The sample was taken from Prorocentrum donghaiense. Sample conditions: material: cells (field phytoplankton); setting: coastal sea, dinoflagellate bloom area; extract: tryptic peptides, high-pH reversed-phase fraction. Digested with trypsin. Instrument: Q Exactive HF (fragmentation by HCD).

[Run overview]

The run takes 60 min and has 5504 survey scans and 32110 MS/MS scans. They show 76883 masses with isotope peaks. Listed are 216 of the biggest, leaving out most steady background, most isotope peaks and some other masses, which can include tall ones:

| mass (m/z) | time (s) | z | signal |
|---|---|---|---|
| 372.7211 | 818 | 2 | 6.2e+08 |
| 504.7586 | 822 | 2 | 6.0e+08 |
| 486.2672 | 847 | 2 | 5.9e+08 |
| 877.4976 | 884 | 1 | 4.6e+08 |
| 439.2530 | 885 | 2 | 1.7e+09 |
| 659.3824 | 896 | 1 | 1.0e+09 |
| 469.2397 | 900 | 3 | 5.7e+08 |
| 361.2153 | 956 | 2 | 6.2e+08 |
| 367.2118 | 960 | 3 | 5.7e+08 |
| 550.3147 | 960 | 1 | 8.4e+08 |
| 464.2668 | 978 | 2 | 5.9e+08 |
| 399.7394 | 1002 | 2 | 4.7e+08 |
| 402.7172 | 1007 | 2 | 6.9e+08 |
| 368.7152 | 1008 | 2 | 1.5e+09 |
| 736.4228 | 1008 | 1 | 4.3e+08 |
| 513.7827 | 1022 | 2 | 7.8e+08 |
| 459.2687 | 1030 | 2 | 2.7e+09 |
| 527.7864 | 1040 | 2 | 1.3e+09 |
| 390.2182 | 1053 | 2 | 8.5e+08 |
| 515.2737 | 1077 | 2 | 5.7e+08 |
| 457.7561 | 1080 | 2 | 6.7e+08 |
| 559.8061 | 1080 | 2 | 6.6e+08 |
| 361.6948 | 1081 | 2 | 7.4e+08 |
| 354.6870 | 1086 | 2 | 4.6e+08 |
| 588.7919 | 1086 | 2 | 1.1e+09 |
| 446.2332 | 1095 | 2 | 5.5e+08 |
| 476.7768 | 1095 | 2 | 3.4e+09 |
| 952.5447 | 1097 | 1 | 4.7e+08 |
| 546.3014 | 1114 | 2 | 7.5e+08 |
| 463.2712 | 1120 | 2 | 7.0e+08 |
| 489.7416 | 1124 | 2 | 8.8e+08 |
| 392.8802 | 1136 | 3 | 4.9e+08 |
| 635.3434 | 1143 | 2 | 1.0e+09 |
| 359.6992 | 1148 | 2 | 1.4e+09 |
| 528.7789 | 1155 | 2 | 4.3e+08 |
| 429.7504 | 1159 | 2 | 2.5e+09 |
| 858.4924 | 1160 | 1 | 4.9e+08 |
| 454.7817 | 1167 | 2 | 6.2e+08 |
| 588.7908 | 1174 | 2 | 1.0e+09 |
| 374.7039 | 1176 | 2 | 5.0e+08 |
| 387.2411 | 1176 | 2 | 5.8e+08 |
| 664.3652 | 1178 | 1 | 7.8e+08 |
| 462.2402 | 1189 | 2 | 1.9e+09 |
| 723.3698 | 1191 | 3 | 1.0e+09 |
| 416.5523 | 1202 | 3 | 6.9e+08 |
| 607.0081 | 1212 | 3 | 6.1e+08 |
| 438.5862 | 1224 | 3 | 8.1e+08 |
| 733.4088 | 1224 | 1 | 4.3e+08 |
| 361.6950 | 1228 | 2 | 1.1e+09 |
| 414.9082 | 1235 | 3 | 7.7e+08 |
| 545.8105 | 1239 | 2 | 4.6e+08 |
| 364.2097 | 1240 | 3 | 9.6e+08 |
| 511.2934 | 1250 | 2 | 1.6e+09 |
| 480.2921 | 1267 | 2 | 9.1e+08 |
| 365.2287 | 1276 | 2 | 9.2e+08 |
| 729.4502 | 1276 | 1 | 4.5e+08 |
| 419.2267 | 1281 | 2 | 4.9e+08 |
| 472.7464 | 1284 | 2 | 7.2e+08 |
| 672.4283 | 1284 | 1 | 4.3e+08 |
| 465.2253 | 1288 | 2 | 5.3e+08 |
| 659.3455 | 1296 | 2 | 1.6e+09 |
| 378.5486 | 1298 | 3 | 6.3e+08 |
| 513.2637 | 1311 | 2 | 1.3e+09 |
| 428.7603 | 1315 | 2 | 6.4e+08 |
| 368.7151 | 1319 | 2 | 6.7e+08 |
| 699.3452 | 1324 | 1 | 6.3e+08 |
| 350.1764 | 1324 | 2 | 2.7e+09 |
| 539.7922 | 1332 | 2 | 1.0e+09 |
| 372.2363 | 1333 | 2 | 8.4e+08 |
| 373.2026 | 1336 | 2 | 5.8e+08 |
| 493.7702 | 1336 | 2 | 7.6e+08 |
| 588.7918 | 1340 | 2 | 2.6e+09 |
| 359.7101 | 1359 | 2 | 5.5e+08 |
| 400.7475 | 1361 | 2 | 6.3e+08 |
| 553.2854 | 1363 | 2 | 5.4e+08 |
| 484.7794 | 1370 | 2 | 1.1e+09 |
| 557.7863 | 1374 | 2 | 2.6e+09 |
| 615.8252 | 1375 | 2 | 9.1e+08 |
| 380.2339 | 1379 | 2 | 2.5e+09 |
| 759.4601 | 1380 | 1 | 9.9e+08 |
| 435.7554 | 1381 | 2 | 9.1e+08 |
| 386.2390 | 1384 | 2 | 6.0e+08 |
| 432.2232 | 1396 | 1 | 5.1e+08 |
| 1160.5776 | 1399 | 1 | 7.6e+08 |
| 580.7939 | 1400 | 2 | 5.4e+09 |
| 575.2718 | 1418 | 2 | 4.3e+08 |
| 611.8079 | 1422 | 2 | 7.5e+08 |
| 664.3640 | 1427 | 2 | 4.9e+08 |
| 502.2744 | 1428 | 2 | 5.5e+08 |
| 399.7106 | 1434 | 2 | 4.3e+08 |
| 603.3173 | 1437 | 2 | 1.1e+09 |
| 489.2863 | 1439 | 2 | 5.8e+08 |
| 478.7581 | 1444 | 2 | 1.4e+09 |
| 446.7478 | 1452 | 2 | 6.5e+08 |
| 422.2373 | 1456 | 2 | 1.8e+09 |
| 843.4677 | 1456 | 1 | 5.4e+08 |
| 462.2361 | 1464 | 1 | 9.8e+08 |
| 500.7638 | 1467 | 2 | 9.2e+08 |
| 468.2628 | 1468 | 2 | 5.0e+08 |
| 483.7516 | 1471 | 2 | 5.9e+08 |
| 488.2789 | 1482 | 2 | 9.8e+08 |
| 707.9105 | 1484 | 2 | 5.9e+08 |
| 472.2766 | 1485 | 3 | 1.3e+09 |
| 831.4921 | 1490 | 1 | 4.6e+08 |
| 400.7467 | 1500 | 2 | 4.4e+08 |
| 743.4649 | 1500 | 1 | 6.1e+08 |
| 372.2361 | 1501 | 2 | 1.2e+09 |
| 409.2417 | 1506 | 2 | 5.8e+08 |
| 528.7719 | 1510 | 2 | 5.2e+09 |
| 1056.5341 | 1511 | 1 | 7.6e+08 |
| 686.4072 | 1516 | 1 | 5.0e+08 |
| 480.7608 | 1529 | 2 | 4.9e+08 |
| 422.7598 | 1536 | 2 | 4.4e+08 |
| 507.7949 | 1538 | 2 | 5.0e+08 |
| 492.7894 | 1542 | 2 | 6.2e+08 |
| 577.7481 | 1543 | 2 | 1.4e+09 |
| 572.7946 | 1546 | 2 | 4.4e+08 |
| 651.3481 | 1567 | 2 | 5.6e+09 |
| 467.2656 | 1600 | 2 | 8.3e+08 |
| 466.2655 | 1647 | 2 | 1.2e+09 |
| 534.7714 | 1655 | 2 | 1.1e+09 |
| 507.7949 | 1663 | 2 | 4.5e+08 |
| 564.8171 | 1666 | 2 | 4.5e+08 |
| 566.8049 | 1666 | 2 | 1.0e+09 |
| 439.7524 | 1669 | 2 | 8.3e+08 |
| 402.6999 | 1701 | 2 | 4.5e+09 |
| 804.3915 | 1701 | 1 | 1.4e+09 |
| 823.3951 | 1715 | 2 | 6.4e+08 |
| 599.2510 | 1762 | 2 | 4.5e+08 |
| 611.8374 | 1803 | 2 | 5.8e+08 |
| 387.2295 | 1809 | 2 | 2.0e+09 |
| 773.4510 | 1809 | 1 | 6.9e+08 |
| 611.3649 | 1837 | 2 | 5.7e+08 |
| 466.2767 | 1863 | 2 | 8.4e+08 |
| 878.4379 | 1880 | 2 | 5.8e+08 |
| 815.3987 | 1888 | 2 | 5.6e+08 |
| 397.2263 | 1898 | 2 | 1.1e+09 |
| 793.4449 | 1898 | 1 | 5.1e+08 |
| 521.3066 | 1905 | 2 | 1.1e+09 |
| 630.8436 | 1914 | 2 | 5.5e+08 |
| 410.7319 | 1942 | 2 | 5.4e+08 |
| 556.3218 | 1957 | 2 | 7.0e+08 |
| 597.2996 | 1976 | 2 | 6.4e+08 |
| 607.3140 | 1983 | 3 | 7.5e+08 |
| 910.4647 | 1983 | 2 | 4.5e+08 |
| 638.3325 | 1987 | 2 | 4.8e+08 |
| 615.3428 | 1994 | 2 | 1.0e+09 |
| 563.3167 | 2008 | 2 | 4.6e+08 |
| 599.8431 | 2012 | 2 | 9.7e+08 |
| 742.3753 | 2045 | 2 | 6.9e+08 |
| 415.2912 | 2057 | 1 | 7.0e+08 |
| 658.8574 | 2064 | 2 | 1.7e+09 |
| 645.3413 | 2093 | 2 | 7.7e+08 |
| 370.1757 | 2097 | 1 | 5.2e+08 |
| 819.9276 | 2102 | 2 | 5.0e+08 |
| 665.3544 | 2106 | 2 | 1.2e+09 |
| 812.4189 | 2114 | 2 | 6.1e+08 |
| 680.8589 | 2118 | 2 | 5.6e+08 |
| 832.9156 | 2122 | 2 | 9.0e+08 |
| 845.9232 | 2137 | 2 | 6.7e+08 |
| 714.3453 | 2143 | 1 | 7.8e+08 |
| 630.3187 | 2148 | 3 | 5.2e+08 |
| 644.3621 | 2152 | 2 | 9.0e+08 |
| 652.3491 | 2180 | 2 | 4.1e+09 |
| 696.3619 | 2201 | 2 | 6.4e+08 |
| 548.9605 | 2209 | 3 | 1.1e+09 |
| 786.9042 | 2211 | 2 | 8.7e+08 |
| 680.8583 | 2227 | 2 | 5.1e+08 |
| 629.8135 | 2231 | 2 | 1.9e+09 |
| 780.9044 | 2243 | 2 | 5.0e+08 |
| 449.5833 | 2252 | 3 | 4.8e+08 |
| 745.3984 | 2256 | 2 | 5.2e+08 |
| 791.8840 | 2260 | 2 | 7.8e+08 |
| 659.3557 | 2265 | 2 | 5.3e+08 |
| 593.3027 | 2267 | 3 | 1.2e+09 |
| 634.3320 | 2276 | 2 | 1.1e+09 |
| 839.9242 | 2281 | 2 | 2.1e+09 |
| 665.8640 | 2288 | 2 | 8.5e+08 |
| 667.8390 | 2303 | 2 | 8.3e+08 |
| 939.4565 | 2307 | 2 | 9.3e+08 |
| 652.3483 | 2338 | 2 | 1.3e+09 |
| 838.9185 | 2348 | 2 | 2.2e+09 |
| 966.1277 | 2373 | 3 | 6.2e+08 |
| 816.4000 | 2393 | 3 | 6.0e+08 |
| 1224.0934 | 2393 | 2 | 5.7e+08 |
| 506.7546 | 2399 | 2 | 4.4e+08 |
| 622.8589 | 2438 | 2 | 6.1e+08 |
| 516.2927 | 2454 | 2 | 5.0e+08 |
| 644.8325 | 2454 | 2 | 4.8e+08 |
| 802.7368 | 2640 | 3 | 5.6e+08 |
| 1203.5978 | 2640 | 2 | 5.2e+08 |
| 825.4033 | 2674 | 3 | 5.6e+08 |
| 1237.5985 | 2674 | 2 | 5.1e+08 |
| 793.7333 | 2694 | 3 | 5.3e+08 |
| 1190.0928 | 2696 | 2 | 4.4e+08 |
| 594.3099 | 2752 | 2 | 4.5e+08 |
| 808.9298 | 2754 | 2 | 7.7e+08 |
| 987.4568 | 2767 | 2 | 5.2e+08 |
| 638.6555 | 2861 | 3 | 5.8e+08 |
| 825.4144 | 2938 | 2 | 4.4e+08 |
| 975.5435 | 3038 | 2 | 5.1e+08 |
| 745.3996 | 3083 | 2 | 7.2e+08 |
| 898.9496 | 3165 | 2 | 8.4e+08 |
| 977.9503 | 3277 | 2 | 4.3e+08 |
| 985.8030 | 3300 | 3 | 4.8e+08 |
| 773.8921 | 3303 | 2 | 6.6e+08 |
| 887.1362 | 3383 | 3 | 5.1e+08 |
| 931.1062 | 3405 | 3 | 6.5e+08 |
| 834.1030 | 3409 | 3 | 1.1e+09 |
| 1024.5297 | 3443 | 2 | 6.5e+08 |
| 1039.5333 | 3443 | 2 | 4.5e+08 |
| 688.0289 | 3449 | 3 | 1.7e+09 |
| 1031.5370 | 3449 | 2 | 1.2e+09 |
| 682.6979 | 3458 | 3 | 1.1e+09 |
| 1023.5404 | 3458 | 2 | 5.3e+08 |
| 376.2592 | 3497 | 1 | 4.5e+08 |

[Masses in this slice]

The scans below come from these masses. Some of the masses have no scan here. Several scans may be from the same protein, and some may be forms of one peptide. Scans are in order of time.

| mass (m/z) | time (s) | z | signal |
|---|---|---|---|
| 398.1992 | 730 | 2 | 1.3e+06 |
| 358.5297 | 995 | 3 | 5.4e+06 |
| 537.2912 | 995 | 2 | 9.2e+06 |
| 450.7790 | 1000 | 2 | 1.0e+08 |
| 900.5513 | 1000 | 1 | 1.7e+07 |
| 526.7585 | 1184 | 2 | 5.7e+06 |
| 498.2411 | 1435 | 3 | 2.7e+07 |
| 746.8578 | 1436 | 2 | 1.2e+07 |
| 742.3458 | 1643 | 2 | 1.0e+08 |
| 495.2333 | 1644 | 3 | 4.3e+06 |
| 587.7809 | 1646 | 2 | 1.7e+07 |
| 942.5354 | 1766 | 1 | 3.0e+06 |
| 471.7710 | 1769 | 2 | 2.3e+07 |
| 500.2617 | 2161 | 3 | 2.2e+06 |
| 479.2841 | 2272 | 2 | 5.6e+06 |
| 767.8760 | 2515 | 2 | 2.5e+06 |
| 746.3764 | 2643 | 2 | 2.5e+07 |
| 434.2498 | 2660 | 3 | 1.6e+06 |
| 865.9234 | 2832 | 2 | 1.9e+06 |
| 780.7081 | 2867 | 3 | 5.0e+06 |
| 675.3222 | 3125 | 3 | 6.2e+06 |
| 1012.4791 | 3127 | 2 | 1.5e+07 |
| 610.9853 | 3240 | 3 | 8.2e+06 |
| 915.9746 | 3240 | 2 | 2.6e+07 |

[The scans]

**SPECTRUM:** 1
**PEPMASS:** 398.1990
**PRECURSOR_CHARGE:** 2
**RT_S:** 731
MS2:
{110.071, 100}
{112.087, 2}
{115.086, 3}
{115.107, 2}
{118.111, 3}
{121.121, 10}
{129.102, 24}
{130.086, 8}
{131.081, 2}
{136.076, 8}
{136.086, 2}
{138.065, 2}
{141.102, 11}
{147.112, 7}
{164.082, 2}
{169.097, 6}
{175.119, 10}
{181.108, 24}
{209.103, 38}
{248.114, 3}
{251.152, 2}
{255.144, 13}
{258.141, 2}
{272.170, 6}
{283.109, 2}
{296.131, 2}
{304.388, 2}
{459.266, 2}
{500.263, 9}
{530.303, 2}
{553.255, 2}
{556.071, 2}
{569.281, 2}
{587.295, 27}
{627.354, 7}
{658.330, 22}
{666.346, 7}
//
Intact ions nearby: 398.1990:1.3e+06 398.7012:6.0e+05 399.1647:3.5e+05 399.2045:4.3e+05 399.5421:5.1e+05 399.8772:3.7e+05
Fragment annotation:
y1 +R	175.12
y2 +P	272.17
y4 +PM	500.26
y5 +S	587.30
y6 +A	658.33
b2 +HA	209.10
b3 +S	296.13
y2-NH3	255.14
y5-H2O	569.28
a2	181.11
imm. H	110.07
imm. R-NH3	112.09
Assignment: HASPMPR
Match probability: 95%
From: NAD-dependent epimerase/dehydratase domain-containing protein (PCOR1329_LOCUS20846, A0ABN9RHW3, Prorocentrum cordatum)

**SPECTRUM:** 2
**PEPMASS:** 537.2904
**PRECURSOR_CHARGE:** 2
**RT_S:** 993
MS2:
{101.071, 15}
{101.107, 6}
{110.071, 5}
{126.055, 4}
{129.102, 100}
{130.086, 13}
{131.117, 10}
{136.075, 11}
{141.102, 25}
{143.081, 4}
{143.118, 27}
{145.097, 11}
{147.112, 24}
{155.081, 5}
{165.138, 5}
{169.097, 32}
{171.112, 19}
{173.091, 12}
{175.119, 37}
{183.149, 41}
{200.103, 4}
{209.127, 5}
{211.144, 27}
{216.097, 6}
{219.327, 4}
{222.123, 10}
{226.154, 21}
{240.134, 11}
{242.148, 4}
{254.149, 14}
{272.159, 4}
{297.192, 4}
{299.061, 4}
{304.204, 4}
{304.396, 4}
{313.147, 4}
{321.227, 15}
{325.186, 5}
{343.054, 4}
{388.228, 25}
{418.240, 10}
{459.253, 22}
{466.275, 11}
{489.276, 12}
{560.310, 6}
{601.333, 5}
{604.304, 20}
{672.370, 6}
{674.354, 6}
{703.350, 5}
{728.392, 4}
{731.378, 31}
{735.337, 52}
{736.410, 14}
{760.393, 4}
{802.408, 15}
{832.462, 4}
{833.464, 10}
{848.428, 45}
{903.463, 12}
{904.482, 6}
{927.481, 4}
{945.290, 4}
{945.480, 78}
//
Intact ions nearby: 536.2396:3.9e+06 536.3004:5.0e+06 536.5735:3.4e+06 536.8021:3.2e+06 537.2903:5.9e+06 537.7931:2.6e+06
Fragment annotation:
y1 +R	175.12
y4 +AAT	418.24
y5 +A	489.28
y6 +A	560.31
y7 +N	674.35
y8 +G	731.38
y9 +A	802.41
y10 +T	903.46
b2 +GL	171.11
b3 +T	272.16
b3-H2O	254.15
b4-H2O	325.19
a2	143.12
Assignment: GLTAGNAAAATR
Match probability: 98%
From: Coenzyme Q-binding protein COQ10 START domain-containing protein (PCOR1329_LOCUS48512, A0ABN9UJD4, Prorocentrum cordatum)

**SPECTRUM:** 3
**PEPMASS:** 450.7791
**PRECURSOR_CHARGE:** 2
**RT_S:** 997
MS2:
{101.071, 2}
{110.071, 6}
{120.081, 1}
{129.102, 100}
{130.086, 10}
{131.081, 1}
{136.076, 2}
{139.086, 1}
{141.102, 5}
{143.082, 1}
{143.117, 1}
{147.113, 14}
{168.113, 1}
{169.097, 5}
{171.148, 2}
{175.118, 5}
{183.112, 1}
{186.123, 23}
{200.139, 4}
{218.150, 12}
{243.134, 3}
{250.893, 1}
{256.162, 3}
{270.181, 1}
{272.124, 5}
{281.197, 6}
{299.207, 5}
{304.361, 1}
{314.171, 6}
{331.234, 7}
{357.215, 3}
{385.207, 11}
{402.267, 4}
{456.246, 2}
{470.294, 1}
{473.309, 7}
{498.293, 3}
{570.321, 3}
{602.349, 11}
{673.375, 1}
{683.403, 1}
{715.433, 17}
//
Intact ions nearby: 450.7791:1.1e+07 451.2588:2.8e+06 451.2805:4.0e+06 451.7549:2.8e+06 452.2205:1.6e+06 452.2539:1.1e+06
Fragment annotation:
y1 +K	147.11
y2 +A	218.15
y3 +I	331.23
y4 +A	402.27
y5 +A	473.31
y6 +E	602.35
y7 +L	715.43
b2 +GK	186.12
b3 +L	299.21
b6 +EAA	570.32
b7 +I	683.40
y1-H2O	129.10
y1-NH3	130.09
y2-H2O	200.14
b2-H2O	168.11
b2-NH3	169.10
b3-H2O	281.20
int. AA	143.08
int. LE	243.13
int. AAI	256.16
int. EAA	272.12
int. LEA	314.17
int. LEAA	385.21
Assignment: GKLEAAIAK
Match probability: 99%
From: Uncharacterized protein (PCOR1329_LOCUS40344, A0ABN9TLZ2, Prorocentrum cordatum)

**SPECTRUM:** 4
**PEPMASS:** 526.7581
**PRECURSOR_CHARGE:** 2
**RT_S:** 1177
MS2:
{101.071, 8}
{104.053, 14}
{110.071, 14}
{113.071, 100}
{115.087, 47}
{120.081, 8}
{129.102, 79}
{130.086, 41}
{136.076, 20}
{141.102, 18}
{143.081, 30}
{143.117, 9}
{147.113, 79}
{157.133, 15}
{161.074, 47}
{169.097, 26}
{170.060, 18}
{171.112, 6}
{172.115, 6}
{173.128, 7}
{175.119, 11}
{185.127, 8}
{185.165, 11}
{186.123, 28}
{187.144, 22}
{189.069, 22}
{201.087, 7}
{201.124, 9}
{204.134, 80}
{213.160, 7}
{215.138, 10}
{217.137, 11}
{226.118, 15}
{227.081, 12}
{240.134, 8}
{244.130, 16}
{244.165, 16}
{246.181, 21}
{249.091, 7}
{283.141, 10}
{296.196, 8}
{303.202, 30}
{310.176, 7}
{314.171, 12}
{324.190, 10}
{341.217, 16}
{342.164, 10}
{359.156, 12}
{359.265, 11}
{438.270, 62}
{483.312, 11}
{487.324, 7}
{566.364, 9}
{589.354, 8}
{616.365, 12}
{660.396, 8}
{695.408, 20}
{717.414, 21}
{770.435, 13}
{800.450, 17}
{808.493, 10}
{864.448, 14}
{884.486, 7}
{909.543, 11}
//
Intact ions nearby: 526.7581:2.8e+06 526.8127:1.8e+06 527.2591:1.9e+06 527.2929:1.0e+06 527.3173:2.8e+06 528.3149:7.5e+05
Fragment annotation:
y1 +K	147.11
y2 +V	246.18
y3 +I	359.27
y4 +Q	487.32
y4^2+	244.17
y5 +E	616.37
y6 +T	717.41
y7 +M(ox)	864.45
b2 +GM	189.07
y1-H2O	129.10
y1-NH3	130.09
y7-CH4SO	800.45
a2	161.07
int. QIV	341.22
int. TEQ	359.16
imm. Q	101.07
imm. M	104.05
Assignment: GMM(ox)TEQIVK
Match probability: 99%
From: Succinate dehydrogenase [ubiquinone] iron-sulfur subunit, mitochondrial (PCOR1329_LOCUS48411, A0ABN9UGU4, Prorocentrum cordatum)

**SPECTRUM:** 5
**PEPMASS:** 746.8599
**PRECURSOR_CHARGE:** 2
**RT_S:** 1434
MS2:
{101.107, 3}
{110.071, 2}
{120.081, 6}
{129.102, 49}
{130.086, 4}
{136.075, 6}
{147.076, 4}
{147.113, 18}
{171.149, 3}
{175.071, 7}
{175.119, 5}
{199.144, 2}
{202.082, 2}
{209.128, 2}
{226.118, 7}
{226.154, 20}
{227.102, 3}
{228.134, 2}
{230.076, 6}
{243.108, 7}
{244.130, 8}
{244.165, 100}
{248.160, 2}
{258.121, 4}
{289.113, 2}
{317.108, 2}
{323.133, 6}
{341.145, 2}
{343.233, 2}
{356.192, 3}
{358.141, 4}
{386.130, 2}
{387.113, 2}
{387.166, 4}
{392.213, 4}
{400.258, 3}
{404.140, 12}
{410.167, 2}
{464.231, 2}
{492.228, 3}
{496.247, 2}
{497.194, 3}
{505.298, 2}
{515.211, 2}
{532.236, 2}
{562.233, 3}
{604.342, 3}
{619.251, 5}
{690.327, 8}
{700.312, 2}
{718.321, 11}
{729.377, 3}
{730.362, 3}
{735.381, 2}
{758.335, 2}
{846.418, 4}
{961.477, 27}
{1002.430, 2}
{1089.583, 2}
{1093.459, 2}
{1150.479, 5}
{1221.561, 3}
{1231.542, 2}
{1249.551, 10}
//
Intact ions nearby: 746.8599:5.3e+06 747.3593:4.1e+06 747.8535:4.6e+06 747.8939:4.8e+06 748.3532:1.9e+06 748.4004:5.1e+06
Fragment annotation:
y1 +K	147.11
y2 +P	244.17
y3 +V	343.23
y4 +G	400.26
y6 +GF	604.34
y7 +M	735.38
y9 +PE	961.48
y10 +K	1089.58
b2 +SS	175.07
b3 +N	289.11
b4 +D	404.14
b5 +K	532.24
b7 +PE	758.34
b10 +MGF	1093.46
b11 +G	1150.48
b12 +V	1249.55
y1-H2O	129.10
y1-NH3	130.09
y2-H2O	226.15
y8-H2O	846.42
b4-H2O	386.13
b4-NH3	387.11
b5-NH3	515.21
b12-H2O	1231.54
a2	147.08
a12	1221.56
int. SN	202.08
int. PE	227.10
int. ND	230.08
int. DK	244.13
int. SND	317.11
int. PEM	358.14
int. PEMGF	562.23
int. PEMGFG	619.25
imm. K	101.11
imm. F	120.08
Assignment: SSNDKPEMGFGVPK
Match probability: 99%
From: B30.2/SPRY domain-containing protein (PCOR1329_LOCUS61359, A0ABN9VUL8, Prorocentrum cordatum)

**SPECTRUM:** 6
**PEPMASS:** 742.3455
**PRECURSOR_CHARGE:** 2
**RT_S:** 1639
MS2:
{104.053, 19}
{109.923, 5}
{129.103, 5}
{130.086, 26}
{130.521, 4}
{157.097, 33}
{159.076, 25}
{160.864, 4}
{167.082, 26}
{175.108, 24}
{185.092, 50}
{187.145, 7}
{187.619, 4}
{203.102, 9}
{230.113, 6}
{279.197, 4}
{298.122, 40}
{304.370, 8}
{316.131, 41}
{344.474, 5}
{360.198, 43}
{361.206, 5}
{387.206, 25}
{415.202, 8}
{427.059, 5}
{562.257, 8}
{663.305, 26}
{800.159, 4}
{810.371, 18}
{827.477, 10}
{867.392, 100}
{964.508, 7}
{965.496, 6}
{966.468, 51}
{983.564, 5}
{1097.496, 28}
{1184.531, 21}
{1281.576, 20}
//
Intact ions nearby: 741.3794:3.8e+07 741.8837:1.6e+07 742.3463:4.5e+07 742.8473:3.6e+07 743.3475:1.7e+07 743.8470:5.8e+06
Fragment annotation:
y3 +GQR	360.20
y5 +SD	562.26
y6 +T	663.31
y7 +F	810.37
y8 +G	867.39
y9 +V	966.47
y10 +M	1097.50
y11 +S	1184.53
y12 +P	1281.58
b2 +TT	203.10
b2-H2O	185.09
a2	175.11
int. VG-CO	129.10
int. VG	157.10
int. PSM-H2O	298.12
int. PSM	316.13
int. PSMV	415.20
imm. M	104.05
Assignment: TTPSMVGFTSDGQR
Match probability: 99%
From: a variant or close relative of Uncharacterized protein (PCOR1329_LOCUS76463, A0ABN9XGD5, Prorocentrum cordatum)

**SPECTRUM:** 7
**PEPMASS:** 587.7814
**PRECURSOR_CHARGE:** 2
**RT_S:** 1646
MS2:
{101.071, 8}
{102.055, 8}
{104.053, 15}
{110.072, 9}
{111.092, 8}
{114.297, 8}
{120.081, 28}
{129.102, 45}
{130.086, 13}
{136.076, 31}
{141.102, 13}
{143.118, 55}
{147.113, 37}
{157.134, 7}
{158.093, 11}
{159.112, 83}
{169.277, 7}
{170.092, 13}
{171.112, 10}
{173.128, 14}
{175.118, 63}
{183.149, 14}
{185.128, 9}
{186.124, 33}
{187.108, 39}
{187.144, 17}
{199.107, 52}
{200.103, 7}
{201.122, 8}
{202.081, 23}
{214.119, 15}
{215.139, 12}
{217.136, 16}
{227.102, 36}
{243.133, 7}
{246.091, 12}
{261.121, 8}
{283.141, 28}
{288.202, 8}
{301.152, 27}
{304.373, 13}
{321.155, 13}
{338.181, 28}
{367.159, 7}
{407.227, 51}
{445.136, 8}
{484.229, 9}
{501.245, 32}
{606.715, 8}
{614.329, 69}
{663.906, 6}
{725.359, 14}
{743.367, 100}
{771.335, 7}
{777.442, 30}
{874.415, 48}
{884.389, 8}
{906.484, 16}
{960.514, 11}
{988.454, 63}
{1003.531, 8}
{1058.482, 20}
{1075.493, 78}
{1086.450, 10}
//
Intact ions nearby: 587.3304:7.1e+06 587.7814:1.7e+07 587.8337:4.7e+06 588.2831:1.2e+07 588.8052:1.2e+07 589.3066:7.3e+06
Fragment annotation:
y1 +R	175.12
y2 +Y	338.18
y3 +Y	501.25
y4 +L	614.33
y5 +E	743.37
y6 +M	874.42
y7 +N	988.45
y8 +S	1075.49
b2 +VS	187.11
b3 +N	301.15
y1-NH3	158.09
y2-NH3	321.16
y5-H2O	725.36
b3-H2O	283.14
a2	159.11
int. SN	202.08
int. EL-CO	215.14
int. EL	243.13
int. NM	246.09
imm. E	102.06
imm. M	104.05
imm. Y	136.08
Assignment: VSNMELYYR
Match probability: 99%
From: Clathrin heavy chain (PCOR1329_LOCUS56914, A0ABN9VCX2, Prorocentrum cordatum)

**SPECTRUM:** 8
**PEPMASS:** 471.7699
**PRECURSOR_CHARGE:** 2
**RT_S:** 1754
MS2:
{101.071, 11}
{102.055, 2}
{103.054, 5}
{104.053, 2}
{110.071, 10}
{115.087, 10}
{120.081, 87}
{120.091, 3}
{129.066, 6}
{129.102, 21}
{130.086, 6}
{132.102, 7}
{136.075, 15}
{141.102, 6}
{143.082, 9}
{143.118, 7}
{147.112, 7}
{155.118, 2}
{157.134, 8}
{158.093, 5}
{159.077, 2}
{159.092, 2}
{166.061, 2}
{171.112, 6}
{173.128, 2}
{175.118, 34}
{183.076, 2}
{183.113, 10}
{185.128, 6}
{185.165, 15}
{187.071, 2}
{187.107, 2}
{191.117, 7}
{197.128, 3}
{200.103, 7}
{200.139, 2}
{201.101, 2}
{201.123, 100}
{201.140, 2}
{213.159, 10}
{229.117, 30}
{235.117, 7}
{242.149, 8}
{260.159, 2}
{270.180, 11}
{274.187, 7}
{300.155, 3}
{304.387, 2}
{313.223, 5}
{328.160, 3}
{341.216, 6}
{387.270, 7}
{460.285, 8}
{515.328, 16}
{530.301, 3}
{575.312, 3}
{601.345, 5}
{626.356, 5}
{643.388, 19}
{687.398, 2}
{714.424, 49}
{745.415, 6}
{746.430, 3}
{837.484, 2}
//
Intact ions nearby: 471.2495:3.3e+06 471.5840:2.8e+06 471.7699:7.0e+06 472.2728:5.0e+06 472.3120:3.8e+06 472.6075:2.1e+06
Fragment annotation:
y1 +R	175.12
y2 +V	274.19
y3 +L	387.27
y4 +Q	515.33
y5 +Q	643.39
y6 +A	714.42
b2 +DL	229.12
b3 +A	300.16
y1-NH3	158.09
y5-NH3	626.36
a2	201.12
int. LA-CO	157.13
int. LA	185.13
int. LV-CO	185.17
int. AQ	200.10
int. LV	213.16
int. QL	242.15
int. AQQ	328.16
int. QLV	341.22
imm. Q	101.07
Assignment: DLAQQLVR
Match probability: 99%
From: Arginine biosynthesis bifunctional protein ArgJ, mitochondrial (PCOR1329_LOCUS8792, A0ABN9Q8D0, Prorocentrum cordatum)

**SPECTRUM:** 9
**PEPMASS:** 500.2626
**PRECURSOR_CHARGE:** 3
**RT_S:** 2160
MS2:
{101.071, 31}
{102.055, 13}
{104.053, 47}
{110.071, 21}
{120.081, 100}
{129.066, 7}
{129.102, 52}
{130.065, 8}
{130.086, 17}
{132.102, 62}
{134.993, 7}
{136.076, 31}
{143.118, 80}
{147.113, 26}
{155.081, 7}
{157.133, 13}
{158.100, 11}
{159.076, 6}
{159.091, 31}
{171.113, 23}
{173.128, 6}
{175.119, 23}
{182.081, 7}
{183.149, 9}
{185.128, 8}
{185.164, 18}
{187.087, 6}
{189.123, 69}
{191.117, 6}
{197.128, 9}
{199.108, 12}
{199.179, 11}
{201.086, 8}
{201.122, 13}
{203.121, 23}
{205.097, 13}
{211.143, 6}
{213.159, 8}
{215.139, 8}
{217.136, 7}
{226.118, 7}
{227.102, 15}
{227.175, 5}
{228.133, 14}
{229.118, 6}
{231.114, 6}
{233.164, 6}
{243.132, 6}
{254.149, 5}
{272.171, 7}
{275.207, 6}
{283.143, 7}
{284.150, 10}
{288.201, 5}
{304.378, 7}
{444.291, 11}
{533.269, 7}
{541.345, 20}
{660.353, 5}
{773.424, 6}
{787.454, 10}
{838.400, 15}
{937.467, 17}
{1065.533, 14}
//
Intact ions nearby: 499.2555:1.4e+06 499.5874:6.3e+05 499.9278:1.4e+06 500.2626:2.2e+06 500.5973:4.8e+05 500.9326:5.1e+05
Fragment annotation: none made
Assignment: unknown

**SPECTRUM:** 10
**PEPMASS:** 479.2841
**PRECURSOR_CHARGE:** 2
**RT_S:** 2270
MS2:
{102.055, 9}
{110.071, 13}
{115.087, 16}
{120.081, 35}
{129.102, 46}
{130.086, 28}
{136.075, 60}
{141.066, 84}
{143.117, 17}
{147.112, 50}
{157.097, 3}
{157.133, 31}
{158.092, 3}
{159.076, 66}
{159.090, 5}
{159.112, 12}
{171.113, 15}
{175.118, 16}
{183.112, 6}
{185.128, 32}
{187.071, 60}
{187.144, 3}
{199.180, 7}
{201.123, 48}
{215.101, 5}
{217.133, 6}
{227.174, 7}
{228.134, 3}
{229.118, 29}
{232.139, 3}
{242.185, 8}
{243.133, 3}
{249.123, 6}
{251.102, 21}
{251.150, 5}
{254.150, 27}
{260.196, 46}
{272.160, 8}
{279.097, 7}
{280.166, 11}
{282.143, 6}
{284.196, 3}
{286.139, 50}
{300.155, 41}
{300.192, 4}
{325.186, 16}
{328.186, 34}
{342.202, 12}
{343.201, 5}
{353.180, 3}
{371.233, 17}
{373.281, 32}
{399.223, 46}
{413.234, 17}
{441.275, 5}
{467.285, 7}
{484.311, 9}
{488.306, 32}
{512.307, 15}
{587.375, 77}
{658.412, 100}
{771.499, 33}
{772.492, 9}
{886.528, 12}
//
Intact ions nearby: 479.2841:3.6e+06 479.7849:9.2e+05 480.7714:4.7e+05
Fragment annotation:
y1 +K	147.11
y2 +L	260.20
y3 +L	373.28
y4 +D	488.31
y5 +V	587.38
y6 +A	658.41
y7 +L	771.50
y8 +D	886.53
b2 +AD	187.07
b3 +L	300.16
y1-H2O	129.10
y1-NH3	130.09
y2-H2O	242.19
b3-H2O	282.14
b4-H2O	353.18
a2	159.08
a3	272.16
int. AV-CO	143.12
int. LA-CO	157.13
int. AV	171.11
int. LA	185.13
int. LL-CO	199.18
int. DL-CO	201.12
int. VD	215.10
int. LL	227.17
int. DL	229.12
int. LAV	284.20
int. AVD	286.14
int. VDL	328.19
int. DLL	342.20
int. DLAV	399.22
Assignment: ADLAVDLLK
Match probability: 99%
From: Uncharacterized protein (PCOR1329_LOCUS54041, A0ABN9V6N5, Prorocentrum cordatum)

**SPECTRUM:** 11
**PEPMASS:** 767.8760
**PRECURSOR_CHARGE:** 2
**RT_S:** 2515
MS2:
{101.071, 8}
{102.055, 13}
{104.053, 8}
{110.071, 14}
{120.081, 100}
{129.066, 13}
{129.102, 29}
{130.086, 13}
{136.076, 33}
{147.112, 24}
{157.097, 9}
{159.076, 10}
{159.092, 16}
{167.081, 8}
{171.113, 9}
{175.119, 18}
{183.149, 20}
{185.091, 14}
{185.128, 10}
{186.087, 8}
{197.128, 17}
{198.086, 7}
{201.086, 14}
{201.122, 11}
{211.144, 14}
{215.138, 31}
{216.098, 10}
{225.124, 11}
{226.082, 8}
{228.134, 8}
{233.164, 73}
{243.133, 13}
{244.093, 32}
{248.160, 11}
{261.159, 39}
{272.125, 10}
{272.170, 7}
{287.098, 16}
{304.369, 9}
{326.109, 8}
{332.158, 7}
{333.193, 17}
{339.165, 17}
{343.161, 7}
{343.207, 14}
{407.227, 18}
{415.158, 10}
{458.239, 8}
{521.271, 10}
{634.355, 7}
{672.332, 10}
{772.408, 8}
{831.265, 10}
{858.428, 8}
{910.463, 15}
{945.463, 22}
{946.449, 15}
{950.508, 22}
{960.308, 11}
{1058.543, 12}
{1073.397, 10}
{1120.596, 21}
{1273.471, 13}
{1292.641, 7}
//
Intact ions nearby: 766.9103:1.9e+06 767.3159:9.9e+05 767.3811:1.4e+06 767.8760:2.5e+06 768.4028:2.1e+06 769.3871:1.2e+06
Fragment annotation:
y1 +R	175.12
y2 +P	272.17
y3 +A	343.21
y4 +D	458.24
y6 +VD	672.33
y8 +SV	858.43
y9 +S	945.46
y10 +L	1058.54
y12 +SF	1292.64
int. SPS	272.13
int. PSF	332.16
imm. F	120.08
Assignment: GSPSFLSSVVDDAPR picked at isotope +1
Match probability: 90%
From: Glycosyl transferase 48 domain-containing protein (PCOR1329_LOCUS39156, A0ABN9THE4, Prorocentrum cordatum)

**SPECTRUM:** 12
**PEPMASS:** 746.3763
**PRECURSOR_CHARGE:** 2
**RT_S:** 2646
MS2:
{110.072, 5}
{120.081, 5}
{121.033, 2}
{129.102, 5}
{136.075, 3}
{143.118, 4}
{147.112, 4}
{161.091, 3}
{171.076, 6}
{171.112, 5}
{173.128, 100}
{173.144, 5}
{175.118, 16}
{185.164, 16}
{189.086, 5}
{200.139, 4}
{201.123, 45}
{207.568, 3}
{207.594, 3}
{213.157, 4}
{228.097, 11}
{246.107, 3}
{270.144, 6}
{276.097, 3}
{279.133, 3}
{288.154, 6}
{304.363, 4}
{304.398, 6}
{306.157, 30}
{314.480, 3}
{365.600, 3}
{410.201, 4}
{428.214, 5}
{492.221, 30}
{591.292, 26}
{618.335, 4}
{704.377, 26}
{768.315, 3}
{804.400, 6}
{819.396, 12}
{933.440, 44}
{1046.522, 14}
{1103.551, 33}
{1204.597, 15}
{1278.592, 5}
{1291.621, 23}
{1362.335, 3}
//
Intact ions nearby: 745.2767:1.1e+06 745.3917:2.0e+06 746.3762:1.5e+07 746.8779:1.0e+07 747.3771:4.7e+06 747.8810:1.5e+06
Fragment annotation:
y1 +R	175.12
y2 +M	306.16
y4 +GE	492.22
y5 +V	591.29
y6 +L	704.38
y7 +D	819.40
y7^2+	410.20
y8 +N	933.44
y9 +L	1046.52
y10 +G	1103.55
y11 +T	1204.60
y12 +S	1291.62
b2 +SL	201.12
b3 +S	288.15
b3-H2O	270.14
b5-H2O	428.21
a2	173.13
int. GL-CO	143.12
int. ST-CO	161.09
int. ST-H2O	171.08
int. GL	171.11
int. LV-CO	185.16
int. ST	189.09
int. LV	213.16
int. STG-H2O	228.10
int. STG	246.11
Assignment: SLSTGLNDLVGEMR
Match probability: 99%
From: Protein S-acyltransferase (PCOR1329_LOCUS7722, A0ABN9Q0S3, Prorocentrum cordatum)

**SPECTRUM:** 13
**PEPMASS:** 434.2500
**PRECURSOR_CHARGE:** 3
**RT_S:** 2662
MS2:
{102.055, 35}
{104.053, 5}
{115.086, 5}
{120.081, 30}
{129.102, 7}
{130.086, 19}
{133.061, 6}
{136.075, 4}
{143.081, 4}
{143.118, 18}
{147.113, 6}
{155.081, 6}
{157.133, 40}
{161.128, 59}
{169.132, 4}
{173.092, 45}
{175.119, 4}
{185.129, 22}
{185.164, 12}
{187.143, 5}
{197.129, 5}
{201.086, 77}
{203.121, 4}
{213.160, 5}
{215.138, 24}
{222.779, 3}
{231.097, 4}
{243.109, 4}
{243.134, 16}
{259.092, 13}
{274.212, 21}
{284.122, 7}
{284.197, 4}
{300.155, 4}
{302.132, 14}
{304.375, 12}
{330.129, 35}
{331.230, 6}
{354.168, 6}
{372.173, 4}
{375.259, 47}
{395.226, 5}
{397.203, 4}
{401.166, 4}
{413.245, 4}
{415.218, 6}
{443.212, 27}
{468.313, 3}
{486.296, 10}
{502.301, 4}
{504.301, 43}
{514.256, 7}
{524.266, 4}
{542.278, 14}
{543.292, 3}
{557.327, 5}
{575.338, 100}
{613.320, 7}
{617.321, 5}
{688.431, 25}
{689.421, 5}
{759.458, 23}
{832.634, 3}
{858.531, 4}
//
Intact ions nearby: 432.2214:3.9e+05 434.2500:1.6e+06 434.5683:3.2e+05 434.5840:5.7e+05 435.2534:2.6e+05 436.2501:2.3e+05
Fragment annotation: none made
Assignment: not identified

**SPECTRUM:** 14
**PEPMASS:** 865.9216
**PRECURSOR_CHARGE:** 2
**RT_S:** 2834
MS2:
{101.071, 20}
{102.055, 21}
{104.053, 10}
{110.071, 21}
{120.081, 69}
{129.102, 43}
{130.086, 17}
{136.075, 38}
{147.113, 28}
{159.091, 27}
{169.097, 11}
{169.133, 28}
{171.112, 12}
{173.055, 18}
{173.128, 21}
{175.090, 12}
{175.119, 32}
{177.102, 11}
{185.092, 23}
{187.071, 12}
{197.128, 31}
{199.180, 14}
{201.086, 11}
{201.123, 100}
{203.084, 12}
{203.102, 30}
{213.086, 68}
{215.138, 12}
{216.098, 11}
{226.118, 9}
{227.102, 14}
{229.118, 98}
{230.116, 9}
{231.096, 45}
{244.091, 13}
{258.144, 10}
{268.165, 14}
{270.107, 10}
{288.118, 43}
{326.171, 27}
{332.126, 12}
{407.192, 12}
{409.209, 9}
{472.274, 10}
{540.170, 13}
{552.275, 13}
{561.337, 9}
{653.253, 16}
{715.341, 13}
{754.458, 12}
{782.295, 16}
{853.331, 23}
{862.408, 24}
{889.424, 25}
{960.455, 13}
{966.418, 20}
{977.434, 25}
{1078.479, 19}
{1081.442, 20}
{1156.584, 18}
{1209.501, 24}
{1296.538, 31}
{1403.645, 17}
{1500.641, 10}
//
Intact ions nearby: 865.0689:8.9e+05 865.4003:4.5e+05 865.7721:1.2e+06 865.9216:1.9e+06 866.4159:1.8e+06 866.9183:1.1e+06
Fragment annotation:
y1 +K	147.11
y4 +NQY	552.28
y5 +Y	715.34
y6 +F	862.41
y7 +N(deam)	977.43
y8 +T	1078.48
y11 +PDL	1403.65
b2 +DL	229.12
y1-H2O	129.10
y1-NH3	130.09
a2	201.12
int. PDL	326.17
imm. Q	101.07
imm. F	120.08
imm. Y	136.08
Assignment: DLVPDLTN(deam)FYNQYK
Match probability: 99%
From: Succinate dehydrogenase [ubiquinone] iron-sulfur subunit, mitochondrial (PCOR1329_LOCUS48411, A0ABN9UGU4, Prorocentrum cordatum)

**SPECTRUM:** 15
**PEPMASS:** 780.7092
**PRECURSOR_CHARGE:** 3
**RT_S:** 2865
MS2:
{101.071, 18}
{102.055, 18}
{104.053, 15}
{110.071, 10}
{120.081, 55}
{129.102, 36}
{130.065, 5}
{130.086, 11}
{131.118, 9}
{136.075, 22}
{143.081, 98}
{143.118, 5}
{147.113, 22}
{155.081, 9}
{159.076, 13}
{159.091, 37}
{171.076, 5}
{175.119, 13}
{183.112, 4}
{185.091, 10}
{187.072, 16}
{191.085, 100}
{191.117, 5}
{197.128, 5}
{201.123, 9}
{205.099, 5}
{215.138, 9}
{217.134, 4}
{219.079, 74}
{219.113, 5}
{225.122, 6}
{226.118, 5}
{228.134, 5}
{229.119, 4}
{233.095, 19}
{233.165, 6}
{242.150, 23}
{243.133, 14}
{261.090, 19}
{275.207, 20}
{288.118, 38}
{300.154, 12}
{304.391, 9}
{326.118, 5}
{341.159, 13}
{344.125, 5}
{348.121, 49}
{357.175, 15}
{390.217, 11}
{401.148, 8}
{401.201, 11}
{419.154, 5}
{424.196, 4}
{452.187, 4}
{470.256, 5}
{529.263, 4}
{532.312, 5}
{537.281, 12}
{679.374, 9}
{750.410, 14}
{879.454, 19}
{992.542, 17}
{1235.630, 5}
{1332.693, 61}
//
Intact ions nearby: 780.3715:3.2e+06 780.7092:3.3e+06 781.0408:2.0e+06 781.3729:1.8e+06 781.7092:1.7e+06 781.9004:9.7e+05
Fragment annotation:
y1 +K	147.11
y2 +K	275.21
y5 +AAD	532.31
y6 +F	679.37
y7 +A	750.41
y8 +E	879.45
y9 +I	992.54
y11 +GW	1235.63
y12 +P	1332.69
b2 +SM	219.08
b3 +E	348.12
y1-H2O	129.10
y1-NH3	130.09
a2	191.09
int. AA	143.08
int. PG	155.08
int. TG	159.08
int. GE	187.07
int. AF-CO	191.12
int. MT-CO	205.10
int. EI-CO	215.14
int. AF	219.11
int. EI-H2O	225.12
int. QP	226.12
int. MT	233.10
int. IQ	242.15
int. EI	243.13
int. ME	261.09
int. TGE	288.12
int. GEI	300.15
int. PGW	341.16
int. TGEI	401.20
imm. Q	101.07
imm. E	102.06
imm. M	104.05
imm. F	120.08
imm. W	159.09
Assignment: SMEMTGEIQPGWIEAFAADKK picked at isotope +1
Match probability: 99%
From: Uncharacterized protein (PCOR1329_LOCUS24921, A0ABN9RZ78, Prorocentrum cordatum)

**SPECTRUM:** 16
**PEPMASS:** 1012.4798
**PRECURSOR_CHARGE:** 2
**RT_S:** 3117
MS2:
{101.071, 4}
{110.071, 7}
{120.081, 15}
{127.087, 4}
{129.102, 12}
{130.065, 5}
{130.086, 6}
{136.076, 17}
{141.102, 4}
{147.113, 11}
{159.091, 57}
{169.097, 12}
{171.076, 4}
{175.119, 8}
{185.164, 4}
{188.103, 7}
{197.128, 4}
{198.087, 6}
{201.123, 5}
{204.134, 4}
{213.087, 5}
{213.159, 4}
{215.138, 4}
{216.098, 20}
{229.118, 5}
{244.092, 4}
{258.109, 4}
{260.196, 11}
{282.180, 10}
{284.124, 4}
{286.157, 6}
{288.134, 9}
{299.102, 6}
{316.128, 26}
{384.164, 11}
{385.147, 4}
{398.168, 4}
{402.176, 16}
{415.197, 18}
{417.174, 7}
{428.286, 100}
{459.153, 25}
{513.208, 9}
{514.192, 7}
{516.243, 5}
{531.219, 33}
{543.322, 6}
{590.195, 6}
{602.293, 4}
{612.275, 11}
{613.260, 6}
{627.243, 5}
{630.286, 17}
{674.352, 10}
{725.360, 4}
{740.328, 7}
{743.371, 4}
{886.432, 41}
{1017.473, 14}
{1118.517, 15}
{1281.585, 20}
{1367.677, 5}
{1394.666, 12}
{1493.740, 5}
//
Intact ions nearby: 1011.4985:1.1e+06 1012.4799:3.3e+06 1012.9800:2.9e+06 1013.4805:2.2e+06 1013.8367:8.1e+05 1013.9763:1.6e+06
Fragment annotation:
y1 +K	147.11
y2 +L	260.20
y4 +PA	428.29
y6 +MD	674.35
y8 +PD	886.43
y9 +M	1017.47
y10 +T	1118.52
y11 +Y	1281.59
y12 +I	1394.67
y13 +V	1493.74
b2 +NT	216.10
b3 +W	402.18
b4 +E	531.22
b5 +V	630.29
b6 +I	743.37
y1-H2O	129.10
y1-NH3	130.09
b2-H2O	198.09
b3-H2O	384.16
b3-NH3	385.15
b4-H2O	513.21
b4-NH3	514.19
b5-H2O	612.28
b5-NH3	613.26
b6-H2O	725.36
a2	188.10
a5	602.29
int. PA-CO	141.10
int. PA	169.10
int. VI-CO	185.16
int. EV-CO	201.12
int. PD	213.09
int. VI	213.16
int. EV	229.12
int. PAL	282.18
int. DPA	284.12
int. TW	288.13
int. WE	316.13
int. WEV	415.20
int. TWE	417.17
int. PDMD	459.15
int. TWEV	516.24
int. PDMDPA	627.24
imm. Y	136.08
imm. W	159.09
Assignment: NTWEVIYTMPDMDPALK
Match probability: 99%
From: GMP phosphodiesterase delta subunit domain-containing protein (PCOR1329_LOCUS56796, A0ABN9VCH6, Prorocentrum cordatum)

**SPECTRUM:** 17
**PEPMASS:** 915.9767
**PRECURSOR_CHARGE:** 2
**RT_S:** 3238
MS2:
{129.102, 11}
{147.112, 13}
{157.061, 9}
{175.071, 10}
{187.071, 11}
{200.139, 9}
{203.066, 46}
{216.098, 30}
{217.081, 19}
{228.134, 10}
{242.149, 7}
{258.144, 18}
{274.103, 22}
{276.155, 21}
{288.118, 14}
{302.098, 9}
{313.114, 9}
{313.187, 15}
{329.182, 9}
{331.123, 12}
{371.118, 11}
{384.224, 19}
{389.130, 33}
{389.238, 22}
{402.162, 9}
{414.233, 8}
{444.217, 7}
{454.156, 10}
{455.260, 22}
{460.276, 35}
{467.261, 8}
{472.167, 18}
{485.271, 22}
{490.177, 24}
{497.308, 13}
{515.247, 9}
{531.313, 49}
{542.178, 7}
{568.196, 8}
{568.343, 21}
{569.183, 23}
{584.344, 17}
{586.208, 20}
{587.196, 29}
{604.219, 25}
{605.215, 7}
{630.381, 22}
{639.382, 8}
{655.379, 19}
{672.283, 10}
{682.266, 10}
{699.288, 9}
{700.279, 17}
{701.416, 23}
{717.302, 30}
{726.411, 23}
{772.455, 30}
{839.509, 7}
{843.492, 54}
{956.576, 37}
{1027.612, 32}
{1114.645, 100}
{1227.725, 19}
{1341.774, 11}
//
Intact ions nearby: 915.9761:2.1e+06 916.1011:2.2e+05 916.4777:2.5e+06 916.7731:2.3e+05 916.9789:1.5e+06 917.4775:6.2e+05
Fragment annotation:
y1 +K	147.11
y2 +E	276.16
y3 +I	389.24
y4 +A	460.28
y5 +A	531.31
y6 +V	630.38
y7 +A	701.42
y8 +A	772.46
y9 +A	843.49
y10 +I	956.58
y11 +A	1027.61
y12 +S	1114.65
y13 +I	1227.73
y14 +N	1341.77
b2 +SD	203.07
b3 +A	274.10
b4 +D	389.13
b5 +T	490.18
b6 +N	604.22
b7 +I	717.30
y1-H2O	129.10
y2-H2O	258.14
b4-H2O	371.12
b5-H2O	472.17
b6-H2O	586.21
b6-NH3	587.20
b7-H2O	699.29
b7-NH3	700.28
a2	175.07
int. DA	187.07
int. NI-CO	200.14
int. TN	216.10
int. DT	217.08
int. NI	228.13
int. AAV	242.15
int. ADT	288.12
int. DAD	302.10
int. DTN-H2O	313.11
int. AAAV	313.19
int. TNI	329.18
int. DTN	331.12
int. ADTN	402.16
Assignment: SDADTNISAIAAAVAAIEK
Match probability: 99%
From: Uncharacterized protein (PCOR1329_LOCUS46423, A0ABN9U9C6, Prorocentrum cordatum)

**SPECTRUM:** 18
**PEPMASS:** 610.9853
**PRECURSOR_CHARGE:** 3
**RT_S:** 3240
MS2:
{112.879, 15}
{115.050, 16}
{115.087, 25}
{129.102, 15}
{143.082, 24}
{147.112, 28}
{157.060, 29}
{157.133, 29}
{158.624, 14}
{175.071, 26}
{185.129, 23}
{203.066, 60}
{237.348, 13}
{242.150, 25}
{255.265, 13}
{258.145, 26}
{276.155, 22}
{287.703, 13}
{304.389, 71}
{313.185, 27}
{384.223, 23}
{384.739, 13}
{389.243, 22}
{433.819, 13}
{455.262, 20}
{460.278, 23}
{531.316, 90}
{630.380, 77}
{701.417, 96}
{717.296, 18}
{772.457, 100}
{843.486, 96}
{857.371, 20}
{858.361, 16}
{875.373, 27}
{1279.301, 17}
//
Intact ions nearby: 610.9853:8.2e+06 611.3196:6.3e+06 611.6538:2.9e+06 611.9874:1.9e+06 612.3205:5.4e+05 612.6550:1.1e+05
Same neutral mass as scan 17, in a different charge state and at about the same time. The peaks in common include scan 17's y2, y3, y4, y5, y6, y7, y8 and y9.
Fragment annotation:
y1 +K	147.11
y2 +E	276.16
y3 +I	389.24
y4 +A	460.28
y5 +A	531.32
y6 +V	630.38
y7 +A	701.42
y8 +A	772.46
y9 +A	843.49
b2 +SD	203.07
b7	717.30
b9 +SA	875.37
y1-H2O	129.10
y2-H2O	258.15
b9-H2O	857.37
a2	175.07
int. AA-CO	115.09
int. AA	143.08
int. AI-CO	157.13
int. AI	185.13
int. AAV	242.15
int. AAAV	313.19
Assignment: SDADTNISAIAAAVAAIEK
Match probability: 99%
From: Uncharacterized protein (PCOR1329_LOCUS46423, A0ABN9U9C6, Prorocentrum cordatum)

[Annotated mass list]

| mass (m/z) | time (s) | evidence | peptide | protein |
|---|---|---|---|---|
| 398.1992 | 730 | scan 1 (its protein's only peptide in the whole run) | HASPMPR | NAD-dependent epimerase/dehydratase domain-containing protein (A0ABN9RHW3) (rests on one peptide) |
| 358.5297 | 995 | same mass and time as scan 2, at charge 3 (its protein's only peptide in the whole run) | GLTAGNAAAATR | Coenzyme Q-binding protein COQ10 START domain-containing protein (A0ABN9UJD4) (rests on one peptide) |
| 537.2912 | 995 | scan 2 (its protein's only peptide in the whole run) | GLTAGNAAAATR | Coenzyme Q-binding protein COQ10 START domain-containing protein (A0ABN9UJD4) (rests on one peptide) |
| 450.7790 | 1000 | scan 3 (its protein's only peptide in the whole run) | GKLEAAIAK | Uncharacterized protein (A0ABN9TLZ2) (rests on one peptide) |
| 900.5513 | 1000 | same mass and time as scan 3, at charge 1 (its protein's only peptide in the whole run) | GKLEAAIAK | Uncharacterized protein (A0ABN9TLZ2) (rests on one peptide) |
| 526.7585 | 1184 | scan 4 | GMM(ox)TEQIVK | Succinate dehydrogenase [ubiquinone] iron-sulfur subunit, mitochondrial (A0ABN9UGU4) |
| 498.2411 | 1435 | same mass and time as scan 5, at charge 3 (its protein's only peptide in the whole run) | SSNDKPEMGFGVPK | B30.2/SPRY domain-containing protein (A0ABN9VUL8) (rests on one peptide) |
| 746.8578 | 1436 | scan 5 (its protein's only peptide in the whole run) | SSNDKPEMGFGVPK | B30.2/SPRY domain-containing protein (A0ABN9VUL8) (rests on one peptide) |
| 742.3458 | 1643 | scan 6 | TTPSMVGFTSDGQR | a variant or close relative of Uncharacterized protein (A0ABN9XGD5) |
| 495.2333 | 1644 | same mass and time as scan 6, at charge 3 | TTPSMVGFTSDGQR | a variant or close relative of Uncharacterized protein (A0ABN9XGD5) |
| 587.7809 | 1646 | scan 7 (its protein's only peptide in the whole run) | VSNMELYYR | Clathrin heavy chain (A0ABN9VCX2) (rests on one peptide) |
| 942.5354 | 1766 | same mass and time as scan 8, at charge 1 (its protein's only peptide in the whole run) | DLAQQLVR | Arginine biosynthesis bifunctional protein ArgJ, mitochondrial (A0ABN9Q8D0) (rests on one peptide) |
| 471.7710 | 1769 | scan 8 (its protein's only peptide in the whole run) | DLAQQLVR | Arginine biosynthesis bifunctional protein ArgJ, mitochondrial (A0ABN9Q8D0) (rests on one peptide) |
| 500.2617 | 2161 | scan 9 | not assigned | - |
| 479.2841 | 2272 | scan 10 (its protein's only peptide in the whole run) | ADLAVDLLK | Uncharacterized protein (A0ABN9V6N5) (rests on one peptide) |
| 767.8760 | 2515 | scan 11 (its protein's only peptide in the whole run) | GSPSFLSSVVDDAPR picked at isotope +1 | Glycosyl transferase 48 domain-containing protein (A0ABN9THE4) (rests on one peptide) |
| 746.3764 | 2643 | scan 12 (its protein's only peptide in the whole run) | SLSTGLNDLVGEMR | Protein S-acyltransferase (A0ABN9Q0S3) (rests on one peptide) |
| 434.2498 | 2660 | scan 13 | not assigned | - |
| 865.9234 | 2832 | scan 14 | DLVPDLTN(deam)FYNQYK | Succinate dehydrogenase [ubiquinone] iron-sulfur subunit, mitochondrial (A0ABN9UGU4) |
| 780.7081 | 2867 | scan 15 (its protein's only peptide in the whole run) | SMEMTGEIQPGWIEAFAADKK picked at isotope +1 | Uncharacterized protein (A0ABN9RZ78) (rests on one peptide) |
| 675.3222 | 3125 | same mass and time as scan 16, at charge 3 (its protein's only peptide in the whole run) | NTWEVIYTMPDMDPALK | GMP phosphodiesterase delta subunit domain-containing protein (A0ABN9VCH6) (rests on one peptide) |
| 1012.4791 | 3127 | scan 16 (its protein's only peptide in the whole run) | NTWEVIYTMPDMDPALK | GMP phosphodiesterase delta subunit domain-containing protein (A0ABN9VCH6) (rests on one peptide) |
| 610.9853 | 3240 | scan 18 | SDADTNISAIAAAVAAIEK | Uncharacterized protein (A0ABN9U9C6) |
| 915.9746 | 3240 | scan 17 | SDADTNISAIAAAVAAIEK | Uncharacterized protein (A0ABN9U9C6) |

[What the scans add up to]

- Scans 4 and 14: 2 peptides of Succinate dehydrogenase [ubiquinone] iron-sulfur subunit, mitochondrial (PCOR1329_LOCUS48411, A0ABN9UGU4, Prorocentrum cordatum). These scans cover residues 139-152 and 281-289 of its 300 residues.